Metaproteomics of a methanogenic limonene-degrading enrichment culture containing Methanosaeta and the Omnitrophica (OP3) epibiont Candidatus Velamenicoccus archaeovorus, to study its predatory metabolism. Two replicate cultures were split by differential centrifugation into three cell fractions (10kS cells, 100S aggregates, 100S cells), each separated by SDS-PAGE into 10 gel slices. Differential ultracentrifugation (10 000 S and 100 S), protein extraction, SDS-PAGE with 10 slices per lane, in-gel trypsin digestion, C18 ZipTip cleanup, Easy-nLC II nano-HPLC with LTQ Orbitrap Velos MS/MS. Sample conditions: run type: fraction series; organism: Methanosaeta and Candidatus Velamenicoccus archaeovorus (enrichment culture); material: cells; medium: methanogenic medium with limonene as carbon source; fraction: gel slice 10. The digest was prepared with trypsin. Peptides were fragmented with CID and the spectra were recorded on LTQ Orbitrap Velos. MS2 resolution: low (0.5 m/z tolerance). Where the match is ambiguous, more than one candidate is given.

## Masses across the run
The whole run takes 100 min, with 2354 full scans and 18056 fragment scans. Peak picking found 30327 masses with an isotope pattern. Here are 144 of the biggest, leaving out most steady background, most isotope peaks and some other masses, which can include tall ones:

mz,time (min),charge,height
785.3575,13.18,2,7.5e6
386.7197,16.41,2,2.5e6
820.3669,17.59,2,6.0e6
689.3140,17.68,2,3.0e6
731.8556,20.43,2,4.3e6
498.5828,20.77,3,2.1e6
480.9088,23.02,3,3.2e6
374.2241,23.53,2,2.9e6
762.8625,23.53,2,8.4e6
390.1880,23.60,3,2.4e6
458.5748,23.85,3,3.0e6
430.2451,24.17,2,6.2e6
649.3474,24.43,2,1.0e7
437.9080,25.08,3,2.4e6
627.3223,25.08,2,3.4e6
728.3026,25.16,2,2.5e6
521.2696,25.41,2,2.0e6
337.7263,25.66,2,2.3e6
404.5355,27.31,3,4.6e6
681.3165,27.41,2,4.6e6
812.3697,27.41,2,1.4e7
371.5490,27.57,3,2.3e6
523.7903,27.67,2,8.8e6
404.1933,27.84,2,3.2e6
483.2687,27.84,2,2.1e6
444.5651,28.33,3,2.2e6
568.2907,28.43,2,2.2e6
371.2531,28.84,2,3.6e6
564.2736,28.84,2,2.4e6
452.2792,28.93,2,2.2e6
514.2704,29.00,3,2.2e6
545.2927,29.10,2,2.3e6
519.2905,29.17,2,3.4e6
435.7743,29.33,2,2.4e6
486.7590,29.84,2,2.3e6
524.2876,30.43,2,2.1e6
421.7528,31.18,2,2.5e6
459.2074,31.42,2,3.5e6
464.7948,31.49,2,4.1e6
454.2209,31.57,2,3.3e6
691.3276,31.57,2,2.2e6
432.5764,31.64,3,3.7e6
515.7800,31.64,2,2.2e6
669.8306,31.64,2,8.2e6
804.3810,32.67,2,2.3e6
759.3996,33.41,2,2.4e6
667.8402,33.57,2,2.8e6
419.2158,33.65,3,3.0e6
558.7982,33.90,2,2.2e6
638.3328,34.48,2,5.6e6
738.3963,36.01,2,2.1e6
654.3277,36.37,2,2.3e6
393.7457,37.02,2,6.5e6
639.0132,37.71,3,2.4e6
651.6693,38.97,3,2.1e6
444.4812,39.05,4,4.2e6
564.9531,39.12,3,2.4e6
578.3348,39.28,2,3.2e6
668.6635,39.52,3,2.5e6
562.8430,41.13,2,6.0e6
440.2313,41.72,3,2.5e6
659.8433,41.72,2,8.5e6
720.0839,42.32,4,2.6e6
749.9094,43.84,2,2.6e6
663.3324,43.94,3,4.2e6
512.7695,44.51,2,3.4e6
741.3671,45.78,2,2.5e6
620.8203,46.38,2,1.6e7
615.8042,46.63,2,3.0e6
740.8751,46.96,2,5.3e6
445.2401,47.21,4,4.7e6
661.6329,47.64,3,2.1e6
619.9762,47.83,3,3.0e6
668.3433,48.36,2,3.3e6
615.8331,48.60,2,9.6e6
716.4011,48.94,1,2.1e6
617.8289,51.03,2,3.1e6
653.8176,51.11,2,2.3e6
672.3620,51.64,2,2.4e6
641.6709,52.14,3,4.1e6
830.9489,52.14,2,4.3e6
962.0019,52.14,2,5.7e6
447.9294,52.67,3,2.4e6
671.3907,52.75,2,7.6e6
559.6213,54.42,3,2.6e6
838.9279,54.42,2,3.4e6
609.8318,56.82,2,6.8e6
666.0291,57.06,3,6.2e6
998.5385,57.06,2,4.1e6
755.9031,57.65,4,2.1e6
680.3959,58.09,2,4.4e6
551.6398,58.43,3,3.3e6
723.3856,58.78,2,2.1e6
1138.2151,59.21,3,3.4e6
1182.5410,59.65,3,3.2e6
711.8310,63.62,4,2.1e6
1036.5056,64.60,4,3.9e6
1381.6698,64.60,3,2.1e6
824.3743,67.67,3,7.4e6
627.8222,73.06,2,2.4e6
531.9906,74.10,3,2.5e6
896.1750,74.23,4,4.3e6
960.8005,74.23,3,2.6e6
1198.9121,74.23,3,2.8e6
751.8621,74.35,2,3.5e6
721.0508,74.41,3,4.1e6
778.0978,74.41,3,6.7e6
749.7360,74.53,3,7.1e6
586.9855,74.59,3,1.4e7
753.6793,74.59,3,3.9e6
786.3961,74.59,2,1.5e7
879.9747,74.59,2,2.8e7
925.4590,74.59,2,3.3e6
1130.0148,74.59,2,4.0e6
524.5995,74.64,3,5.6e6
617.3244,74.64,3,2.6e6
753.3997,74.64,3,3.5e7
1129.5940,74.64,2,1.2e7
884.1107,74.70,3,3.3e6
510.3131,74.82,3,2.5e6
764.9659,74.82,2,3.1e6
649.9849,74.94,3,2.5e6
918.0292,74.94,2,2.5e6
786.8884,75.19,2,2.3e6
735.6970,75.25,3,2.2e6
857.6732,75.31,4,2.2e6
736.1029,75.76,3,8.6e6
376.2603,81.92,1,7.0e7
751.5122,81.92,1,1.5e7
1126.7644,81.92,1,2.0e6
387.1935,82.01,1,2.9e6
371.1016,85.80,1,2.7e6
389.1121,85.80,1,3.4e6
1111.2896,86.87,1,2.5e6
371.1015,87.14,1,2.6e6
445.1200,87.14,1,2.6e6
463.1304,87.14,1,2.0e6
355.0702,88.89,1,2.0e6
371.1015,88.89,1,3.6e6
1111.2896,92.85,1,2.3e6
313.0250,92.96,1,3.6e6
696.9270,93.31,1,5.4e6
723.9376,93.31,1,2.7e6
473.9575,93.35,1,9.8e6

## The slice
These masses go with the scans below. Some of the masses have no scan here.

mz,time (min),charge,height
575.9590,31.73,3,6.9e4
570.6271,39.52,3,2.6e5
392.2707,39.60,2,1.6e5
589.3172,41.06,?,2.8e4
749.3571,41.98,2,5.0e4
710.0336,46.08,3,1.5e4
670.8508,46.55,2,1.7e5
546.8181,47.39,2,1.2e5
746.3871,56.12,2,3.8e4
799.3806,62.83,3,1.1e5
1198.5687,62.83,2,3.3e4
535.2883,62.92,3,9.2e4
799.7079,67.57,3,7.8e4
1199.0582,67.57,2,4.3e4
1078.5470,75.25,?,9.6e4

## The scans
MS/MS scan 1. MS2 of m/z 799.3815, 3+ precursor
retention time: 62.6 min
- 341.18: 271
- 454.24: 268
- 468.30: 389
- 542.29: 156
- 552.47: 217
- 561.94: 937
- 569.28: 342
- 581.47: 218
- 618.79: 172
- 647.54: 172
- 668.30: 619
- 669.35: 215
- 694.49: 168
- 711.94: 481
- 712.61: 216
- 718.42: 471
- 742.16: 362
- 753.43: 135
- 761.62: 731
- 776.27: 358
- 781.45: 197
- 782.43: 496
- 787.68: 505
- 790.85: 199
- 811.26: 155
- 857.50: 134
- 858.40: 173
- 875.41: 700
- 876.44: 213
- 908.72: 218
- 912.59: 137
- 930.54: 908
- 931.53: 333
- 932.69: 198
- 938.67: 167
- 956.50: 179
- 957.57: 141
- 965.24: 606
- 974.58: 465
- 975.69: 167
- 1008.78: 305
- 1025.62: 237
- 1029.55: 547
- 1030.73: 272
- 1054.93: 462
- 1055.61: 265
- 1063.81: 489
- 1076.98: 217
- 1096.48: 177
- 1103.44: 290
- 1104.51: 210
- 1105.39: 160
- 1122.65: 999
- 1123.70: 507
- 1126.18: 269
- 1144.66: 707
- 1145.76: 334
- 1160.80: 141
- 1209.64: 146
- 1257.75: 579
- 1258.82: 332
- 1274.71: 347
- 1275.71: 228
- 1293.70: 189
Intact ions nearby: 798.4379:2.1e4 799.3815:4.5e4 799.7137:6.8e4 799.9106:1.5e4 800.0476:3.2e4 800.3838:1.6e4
Proposed peptides:
1. NGVDFDGAVVEGNPSDEIISYAK: very strong, 99%
Ions assigned: y4 468.30, b11²⁺ 552.47, y10²⁺ 561.94, y5 581.47, y11²⁺ 618.79, y12²⁺ 647.54, y6 694.49, y13²⁺ 711.94, y14²⁺ 761.62, b8 776.27, b16²⁺ 787.68, y15²⁺ 811.26, b9-H2O 857.50, b9-NH3 858.40, b9 875.41, b9 13C 876.44, b18²⁺ 908.72, y8 938.67, b19²⁺ 965.24, b10 974.58, b10 13C 975.69, b20²⁺ 1008.78, y9 1025.62, y20²⁺ 1063.81, b11 1103.44, b11 13C 1104.51, y10 1122.65, y10 13C 1123.70, b13 1274.71, b13 13C 1275.71, y12 1293.70

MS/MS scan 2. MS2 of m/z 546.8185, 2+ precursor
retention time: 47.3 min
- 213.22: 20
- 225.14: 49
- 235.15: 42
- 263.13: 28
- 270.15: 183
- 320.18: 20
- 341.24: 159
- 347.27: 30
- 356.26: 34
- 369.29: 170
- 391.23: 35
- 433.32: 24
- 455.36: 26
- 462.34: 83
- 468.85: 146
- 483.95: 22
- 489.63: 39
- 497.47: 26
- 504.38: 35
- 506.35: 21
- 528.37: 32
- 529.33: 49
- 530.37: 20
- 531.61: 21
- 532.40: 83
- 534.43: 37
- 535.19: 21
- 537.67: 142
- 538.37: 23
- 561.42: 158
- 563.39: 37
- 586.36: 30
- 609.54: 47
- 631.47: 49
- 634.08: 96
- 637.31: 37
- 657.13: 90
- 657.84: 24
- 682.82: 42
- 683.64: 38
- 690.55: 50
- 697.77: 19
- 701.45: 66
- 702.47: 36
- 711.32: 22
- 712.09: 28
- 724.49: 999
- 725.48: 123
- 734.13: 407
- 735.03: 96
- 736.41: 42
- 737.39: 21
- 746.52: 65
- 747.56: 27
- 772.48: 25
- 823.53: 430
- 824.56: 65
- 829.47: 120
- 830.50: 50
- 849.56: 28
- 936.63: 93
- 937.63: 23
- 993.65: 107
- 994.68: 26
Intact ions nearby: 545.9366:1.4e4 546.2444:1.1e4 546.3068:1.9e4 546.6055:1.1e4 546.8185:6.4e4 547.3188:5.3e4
Proposed peptides:
1. VGLVYVDSLK: very strong, 99%
Ions assigned: b3 270.15, a4 341.24, y3 347.27, b4 369.29, y4 462.34, y8²⁺ 468.85, a5 504.38, b5 532.40, p-H2O²⁺ 537.67, y5 561.42, b6 631.47, y6 724.49, y6 13C 725.48, b7 746.52, b7 13C 747.56, y7 823.53, y7 13C 824.56, y8 936.63, y8 13C 937.63, y9 993.65, y9 13C 994.68

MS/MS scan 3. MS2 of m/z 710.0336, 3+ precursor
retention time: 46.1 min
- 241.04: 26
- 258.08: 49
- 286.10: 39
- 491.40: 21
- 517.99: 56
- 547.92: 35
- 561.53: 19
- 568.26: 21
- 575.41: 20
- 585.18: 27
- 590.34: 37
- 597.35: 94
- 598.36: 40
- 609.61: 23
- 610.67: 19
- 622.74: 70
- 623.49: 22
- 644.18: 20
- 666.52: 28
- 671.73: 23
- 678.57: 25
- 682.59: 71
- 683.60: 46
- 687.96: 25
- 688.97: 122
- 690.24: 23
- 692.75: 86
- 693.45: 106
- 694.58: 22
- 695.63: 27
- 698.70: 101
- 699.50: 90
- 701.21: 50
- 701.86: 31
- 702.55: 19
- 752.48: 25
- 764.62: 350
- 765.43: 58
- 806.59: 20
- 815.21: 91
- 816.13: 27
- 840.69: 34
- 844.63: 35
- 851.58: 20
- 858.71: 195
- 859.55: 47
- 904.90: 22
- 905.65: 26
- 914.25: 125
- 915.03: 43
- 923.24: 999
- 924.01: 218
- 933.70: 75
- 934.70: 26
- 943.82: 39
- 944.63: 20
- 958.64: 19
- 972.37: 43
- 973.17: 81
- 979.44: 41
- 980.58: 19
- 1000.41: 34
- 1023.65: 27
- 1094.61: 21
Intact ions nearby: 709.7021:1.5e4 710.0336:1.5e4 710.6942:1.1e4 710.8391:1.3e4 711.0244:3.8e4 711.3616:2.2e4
Proposed peptides: unknown

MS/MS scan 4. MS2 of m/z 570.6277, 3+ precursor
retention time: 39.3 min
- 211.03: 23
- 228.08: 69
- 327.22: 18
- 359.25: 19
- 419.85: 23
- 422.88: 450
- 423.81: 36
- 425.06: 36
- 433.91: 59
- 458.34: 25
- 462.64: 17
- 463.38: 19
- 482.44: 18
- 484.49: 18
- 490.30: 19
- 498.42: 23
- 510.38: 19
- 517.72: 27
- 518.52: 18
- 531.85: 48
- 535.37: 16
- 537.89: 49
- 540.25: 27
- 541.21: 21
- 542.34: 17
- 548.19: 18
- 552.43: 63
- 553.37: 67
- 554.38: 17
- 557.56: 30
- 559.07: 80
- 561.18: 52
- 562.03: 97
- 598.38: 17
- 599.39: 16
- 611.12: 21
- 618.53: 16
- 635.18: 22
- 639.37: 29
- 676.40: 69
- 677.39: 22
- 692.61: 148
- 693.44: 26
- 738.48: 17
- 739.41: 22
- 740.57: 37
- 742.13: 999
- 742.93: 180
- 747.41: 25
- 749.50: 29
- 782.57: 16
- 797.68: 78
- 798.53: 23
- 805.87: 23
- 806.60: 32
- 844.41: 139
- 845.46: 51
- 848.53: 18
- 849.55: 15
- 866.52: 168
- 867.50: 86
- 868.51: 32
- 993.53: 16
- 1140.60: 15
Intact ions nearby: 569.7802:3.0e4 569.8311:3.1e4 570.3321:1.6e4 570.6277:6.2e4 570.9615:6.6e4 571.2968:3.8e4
Proposed peptides:
1. VQVDKPAGAPAWMPDK: very strong, 99%
Ions assigned: b2 228.08, y7²⁺ 422.88, b9²⁺ 433.91, y8²⁺ 458.34, b11²⁺ 517.72, b5-H2O 552.43, b5-NH3 553.37, b5-NH3 13C 554.38, y11-H2O²⁺ 562.03, b12²⁺ 611.12, y12²⁺ 635.18, y13²⁺ 692.61, y14²⁺ 742.13, y6 747.41, y15²⁺ 805.87, y7 844.41, y7 13C 845.46, b9 866.52, b9 13C 867.50, y11 1140.60

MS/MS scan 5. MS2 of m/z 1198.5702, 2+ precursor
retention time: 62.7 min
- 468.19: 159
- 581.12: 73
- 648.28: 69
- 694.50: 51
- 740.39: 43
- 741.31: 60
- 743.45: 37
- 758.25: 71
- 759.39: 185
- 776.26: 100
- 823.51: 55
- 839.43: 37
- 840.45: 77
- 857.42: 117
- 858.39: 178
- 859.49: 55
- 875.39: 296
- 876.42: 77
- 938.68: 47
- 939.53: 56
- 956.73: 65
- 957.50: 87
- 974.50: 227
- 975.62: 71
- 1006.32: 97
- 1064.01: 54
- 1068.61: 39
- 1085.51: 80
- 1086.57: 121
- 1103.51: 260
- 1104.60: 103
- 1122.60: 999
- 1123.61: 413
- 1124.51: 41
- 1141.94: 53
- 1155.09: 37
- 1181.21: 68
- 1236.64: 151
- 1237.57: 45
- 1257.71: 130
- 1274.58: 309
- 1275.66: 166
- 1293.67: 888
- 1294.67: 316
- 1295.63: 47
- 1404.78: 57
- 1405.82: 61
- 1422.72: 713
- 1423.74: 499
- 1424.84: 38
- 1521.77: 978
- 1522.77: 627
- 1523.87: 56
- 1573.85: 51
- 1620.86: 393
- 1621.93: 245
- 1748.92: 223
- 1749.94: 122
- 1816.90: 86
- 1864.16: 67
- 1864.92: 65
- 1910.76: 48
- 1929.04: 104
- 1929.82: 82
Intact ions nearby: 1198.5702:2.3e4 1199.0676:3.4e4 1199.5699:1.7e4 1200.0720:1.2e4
The same neutral mass as scan 1, in a different charge state and at about the same time. The peaks in common include that scan's b10, b11, b13, y4, y6, y8, y10 and y12.
Proposed peptides:
1. NGVDFDGAVVEGNPSDEIISYAK: very strong, 99%
Ions assigned: y4 468.19, b6 648.28, y6 694.50, b8-H2O 758.25, b8-NH3 759.39, b8 776.26, y7 823.51, b9-H2O 857.42, b9-NH3 858.39, b9-NH3 13C 859.49, b9 875.39, b9 13C 876.42, y8 938.68, b10-NH3 957.50, b10 974.50, b10 13C 975.62, y19²⁺ 1006.32, b11-H2O 1085.51, b11-NH3 1086.57, b11 1103.51, y10 1122.60, y10 13C 1123.61, y11 1236.64, y11 13C 1237.57, b13-NH3 1257.71, b13 1274.58, y12 1293.67, y12 13C 1294.67, y13-H2O 1404.78, y13-NH3 1405.82, y13 1422.72, y13 13C 1423.74, y14 1521.77, y14 13C 1522.77, b16 1573.85, y15 1620.86, y15 13C 1621.93, y17 1748.92, y17 13C 1749.94, b19-H2O 1910.76, b19 1929.04

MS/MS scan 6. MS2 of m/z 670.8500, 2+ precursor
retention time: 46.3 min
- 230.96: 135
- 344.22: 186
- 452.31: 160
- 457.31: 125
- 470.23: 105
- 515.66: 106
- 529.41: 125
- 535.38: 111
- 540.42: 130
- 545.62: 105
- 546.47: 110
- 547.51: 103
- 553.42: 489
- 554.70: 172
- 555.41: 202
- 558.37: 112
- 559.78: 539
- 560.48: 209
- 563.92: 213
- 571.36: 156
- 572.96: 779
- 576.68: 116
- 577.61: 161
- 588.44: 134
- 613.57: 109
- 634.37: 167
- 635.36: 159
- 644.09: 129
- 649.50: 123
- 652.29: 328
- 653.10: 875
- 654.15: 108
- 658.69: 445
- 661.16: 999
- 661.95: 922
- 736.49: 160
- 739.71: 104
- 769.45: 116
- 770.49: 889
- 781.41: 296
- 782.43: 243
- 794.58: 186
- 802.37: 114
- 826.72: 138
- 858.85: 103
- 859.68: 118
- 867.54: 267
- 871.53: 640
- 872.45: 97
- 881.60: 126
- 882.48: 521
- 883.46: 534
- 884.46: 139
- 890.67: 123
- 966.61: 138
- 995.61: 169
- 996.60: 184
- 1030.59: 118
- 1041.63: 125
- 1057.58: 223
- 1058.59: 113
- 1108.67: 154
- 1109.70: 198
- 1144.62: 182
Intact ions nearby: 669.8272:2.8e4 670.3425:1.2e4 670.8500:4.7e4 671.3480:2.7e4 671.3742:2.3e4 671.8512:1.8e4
Proposed peptides: no confident match

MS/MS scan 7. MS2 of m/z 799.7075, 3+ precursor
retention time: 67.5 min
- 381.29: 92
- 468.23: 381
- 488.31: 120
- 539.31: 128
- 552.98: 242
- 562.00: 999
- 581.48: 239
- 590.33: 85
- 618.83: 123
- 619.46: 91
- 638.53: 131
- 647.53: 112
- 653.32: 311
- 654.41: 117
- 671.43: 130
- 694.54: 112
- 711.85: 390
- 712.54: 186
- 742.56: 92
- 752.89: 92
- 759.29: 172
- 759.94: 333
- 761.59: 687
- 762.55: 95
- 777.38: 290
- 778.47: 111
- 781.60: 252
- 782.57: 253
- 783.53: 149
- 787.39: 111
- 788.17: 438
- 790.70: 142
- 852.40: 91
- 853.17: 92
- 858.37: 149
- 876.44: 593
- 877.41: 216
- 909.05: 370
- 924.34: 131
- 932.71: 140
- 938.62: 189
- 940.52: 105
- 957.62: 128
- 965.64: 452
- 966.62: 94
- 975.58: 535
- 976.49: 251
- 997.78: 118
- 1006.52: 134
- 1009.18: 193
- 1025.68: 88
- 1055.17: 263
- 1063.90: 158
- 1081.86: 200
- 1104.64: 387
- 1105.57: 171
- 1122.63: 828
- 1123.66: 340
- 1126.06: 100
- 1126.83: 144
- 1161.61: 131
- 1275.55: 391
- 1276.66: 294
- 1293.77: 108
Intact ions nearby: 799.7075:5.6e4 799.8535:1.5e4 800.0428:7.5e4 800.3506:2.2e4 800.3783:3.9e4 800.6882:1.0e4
Relative to scan 5, the neutral mass is about 0.97 Da heavier. The peaks in common include that scan's y4, y6, y8, y10 and y12.
Proposed peptides:
1. N(deam)GVDFDGAVVEGNPSDEIISYAK: strong, 85%
2. something else: very weak, 15%
Ions assigned: y3 381.29, y4 468.23, b11²⁺ 552.98, y10²⁺ 562.00, y5 or b12²⁺ 581.48, y11²⁺ 618.83, b13²⁺ or y12-H2O²⁺ 638.53, y12²⁺ 647.53, y6 694.54, y13²⁺ 711.85, b8-H2O 759.29, y14²⁺ 761.59, b8 777.38, b8 13C 778.47, b16²⁺ 788.17, b17²⁺ 852.40, b9-H2O 858.37, b9 876.44, b9 13C 877.41, b18²⁺ 909.05, y18²⁺ 932.71, y8 938.62, b19²⁺ 965.64, b10 975.58, b10 13C 976.49, b20²⁺ 1009.18, y9 1025.68, y20²⁺ 1063.90, b11 1104.64, b11 13C 1105.57, y10 1122.63, y10 13C 1123.66, b22²⁺ 1126.06, b12 1161.61, b13 1275.55, b13 13C 1276.66, y12 1293.77

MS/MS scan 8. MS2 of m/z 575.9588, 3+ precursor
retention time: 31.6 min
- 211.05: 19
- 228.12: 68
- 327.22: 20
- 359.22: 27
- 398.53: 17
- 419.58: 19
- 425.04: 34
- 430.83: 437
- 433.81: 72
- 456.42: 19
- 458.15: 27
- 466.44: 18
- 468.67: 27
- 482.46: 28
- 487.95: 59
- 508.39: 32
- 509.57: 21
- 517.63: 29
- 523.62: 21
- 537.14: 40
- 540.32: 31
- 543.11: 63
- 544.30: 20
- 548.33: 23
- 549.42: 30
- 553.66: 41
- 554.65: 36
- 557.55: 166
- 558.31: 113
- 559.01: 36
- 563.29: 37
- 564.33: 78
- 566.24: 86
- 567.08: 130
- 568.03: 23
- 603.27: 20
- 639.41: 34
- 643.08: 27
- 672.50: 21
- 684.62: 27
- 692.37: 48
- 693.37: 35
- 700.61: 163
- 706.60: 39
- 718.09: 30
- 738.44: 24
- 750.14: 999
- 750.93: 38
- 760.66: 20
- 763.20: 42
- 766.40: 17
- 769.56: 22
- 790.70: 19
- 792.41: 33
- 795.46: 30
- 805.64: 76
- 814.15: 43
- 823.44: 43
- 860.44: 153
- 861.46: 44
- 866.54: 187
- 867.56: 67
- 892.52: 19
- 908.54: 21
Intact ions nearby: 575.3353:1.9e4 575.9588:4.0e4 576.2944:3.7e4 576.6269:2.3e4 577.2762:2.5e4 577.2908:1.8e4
Relative to scan 4, the neutral mass is about 15.99 Da heavier. Recurring here: that scan's b2, b9 and b9²⁺. Moved by the same mass, divided by the ion's charge: scan 4's y7 to 860.44, y7²⁺ to 430.83, y13²⁺ to 700.61, y14²⁺ to 750.14.
Proposed peptides:
1. VQVDKPAGAPAWM(ox)PDK: very strong, 99%
Ions assigned: b2 228.12, b3 327.22, y3 359.22, y7²⁺ 430.83, b9²⁺ 433.81, y5 692.37, y13²⁺ 700.61, b7 738.44, y14²⁺ 750.14, b8 795.46, y7 860.44, y7 13C 861.46, b9 866.54, b9 13C 867.56

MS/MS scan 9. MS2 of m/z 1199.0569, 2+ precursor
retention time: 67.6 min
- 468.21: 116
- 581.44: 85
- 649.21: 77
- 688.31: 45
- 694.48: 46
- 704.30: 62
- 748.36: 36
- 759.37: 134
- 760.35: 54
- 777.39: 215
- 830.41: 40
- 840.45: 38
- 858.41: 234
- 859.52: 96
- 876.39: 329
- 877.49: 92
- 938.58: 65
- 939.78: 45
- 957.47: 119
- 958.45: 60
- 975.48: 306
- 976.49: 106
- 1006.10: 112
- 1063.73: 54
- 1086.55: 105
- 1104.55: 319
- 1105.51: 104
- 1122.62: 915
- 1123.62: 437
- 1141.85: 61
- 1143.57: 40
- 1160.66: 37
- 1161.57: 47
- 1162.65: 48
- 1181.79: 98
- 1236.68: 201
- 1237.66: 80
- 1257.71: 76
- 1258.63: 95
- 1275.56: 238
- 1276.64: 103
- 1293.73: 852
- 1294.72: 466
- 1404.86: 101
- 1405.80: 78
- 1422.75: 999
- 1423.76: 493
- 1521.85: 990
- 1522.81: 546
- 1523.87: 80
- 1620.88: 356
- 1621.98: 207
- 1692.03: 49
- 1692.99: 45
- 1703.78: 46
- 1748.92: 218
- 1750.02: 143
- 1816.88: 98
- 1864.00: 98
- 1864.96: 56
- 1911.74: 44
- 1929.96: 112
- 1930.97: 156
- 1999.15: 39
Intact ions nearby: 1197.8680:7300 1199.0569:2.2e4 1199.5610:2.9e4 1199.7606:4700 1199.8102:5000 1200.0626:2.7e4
Same neutral mass as scan 7, at another charge and at about the same time. Recurring here: scan 7's b12, b13, y4, y6, y8, y10, y12 and y20²⁺.
Proposed peptides:
1. N(deam)GVDFDGAVVEGNPSDEIISYAK: strong, 95%
Ions assigned: y4 468.21, y5 581.44, b6 649.21, b7-H2O 688.31, y6 694.48, b8-H2O 759.37, b8 777.39, b9-H2O 858.41, b9-H2O 13C 859.52, b9 876.39, b9 13C 877.49, y8 938.58, b10-H2O 957.47, b10 975.48, b10 13C 976.49, y19²⁺ 1006.10, y20²⁺ 1063.73, b11-H2O 1086.55, b11 1104.55, b11 13C 1105.51, y10 1122.62, y10 13C 1123.62, y22²⁺ 1141.85, b12-H2O 1143.57, b12 1161.57, y11 1236.68, y11 13C 1237.66, b13-H2O 1257.71, b13-NH3 1258.63, b13 1275.56, y12 1293.73, y12 13C 1294.72, y13 1422.75, y13 13C 1423.76, y14 1521.85, y14 13C 1522.81, y15 1620.88, y15 13C 1621.98, y16 1692.03, y16 13C 1692.99, b17 1703.78, y17 1748.92, y17 13C 1750.02, b18 1816.88, y18 1864.00, y18 13C 1864.96, b19 1929.96, b19 13C 1930.97

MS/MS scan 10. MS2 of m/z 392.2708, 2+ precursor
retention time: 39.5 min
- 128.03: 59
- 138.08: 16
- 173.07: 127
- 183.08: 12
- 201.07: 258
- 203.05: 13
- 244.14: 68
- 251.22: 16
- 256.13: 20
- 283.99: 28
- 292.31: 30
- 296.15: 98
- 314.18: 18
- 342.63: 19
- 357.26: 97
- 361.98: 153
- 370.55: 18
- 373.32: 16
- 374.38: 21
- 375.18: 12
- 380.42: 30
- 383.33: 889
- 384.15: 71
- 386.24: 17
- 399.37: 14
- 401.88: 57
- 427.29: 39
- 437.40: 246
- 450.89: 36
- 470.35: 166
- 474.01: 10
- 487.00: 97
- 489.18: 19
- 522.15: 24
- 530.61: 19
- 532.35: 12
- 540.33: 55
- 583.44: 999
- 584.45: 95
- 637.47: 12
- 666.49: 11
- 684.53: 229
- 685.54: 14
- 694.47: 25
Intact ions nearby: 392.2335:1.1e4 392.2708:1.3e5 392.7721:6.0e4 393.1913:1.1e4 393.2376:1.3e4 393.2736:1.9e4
Proposed peptides:
1. VTLLLPK: strong, 90%
Ions assigned: a2 173.07, b2 201.07, y2 244.14, y5²⁺ 292.31, b3-H2O 296.15, y3 357.26, p-H2O²⁺ 383.33, b4 427.29, y4 470.35, b5 540.33, y5 583.44, y5 13C 584.45, y6 684.53, y6 13C 685.54

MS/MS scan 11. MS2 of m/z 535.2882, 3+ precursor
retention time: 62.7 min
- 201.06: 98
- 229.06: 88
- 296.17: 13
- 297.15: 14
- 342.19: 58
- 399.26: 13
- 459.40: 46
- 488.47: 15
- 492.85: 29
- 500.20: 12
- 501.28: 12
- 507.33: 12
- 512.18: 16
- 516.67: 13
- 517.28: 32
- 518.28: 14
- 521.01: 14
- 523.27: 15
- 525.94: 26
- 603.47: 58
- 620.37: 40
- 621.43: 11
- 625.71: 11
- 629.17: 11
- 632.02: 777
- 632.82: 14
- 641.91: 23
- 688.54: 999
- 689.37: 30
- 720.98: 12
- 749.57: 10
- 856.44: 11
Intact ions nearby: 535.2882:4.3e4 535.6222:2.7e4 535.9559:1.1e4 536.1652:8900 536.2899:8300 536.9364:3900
Proposed peptides:
1. DLLGMVQVKPGDFGK: very strong, 99%
Ions assigned: a2 201.06, b2 229.06, b3 342.19, y13³⁺ 459.40, b9²⁺ 492.85, y11²⁺ 603.47, y6 620.37, y6 13C 621.43, y12²⁺ 632.02, y13²⁺ 688.54, b8 856.44

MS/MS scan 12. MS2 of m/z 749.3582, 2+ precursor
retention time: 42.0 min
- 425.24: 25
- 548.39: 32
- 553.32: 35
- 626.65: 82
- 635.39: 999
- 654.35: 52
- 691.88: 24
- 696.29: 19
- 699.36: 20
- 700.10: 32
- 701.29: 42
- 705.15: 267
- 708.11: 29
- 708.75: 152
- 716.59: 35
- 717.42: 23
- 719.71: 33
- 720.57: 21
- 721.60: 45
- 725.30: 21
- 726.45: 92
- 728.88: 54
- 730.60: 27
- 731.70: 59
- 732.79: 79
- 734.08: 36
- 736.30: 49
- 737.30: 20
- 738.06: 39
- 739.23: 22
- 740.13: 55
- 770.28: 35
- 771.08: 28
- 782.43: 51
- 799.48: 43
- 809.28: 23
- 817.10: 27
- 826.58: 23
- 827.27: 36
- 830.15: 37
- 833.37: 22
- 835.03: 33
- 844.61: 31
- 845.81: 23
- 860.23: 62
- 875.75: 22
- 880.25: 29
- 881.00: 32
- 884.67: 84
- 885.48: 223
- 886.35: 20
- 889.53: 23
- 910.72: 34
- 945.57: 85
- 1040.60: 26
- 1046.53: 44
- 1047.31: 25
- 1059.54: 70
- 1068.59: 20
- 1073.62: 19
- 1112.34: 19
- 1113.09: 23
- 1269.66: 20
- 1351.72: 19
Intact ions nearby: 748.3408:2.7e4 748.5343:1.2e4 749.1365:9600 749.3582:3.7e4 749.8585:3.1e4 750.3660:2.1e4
Proposed peptides:
1. DLPLNYQTQM(ox)MK: weak, 55%
2. DLPLNYQTQMM(ox)K: weak, 40%
The doubt is over which residue is modified.
Ions assigned, taking the likeliest candidate: y3 425.24, y10-H2O²⁺ 626.65, y10²⁺ 635.39, y5 654.35, y11²⁺ 691.88, b6-NH3 699.36, y6 782.43, b7 844.61, b8 or y7 945.57, y8 1059.54, b9 1073.62, y10 1269.66, b11 1351.72

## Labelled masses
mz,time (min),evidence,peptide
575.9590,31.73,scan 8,VQVDKPAGAPAWM(ox)PDK
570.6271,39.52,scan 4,VQVDKPAGAPAWMPDK
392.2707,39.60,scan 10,VTLLLPK
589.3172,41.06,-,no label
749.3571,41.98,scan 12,DLPLNYQTQM(ox)MK (site uncertain)
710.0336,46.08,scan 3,no label
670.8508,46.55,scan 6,no label
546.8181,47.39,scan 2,VGLVYVDSLK
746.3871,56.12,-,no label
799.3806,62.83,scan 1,NGVDFDGAVVEGNPSDEIISYAK
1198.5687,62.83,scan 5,NGVDFDGAVVEGNPSDEIISYAK
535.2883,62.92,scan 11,DLLGMVQVKPGDFGK
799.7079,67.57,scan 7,N(deam)GVDFDGAVVEGNPSDEIISYAK
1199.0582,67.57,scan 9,N(deam)GVDFDGAVVEGNPSDEIISYAK
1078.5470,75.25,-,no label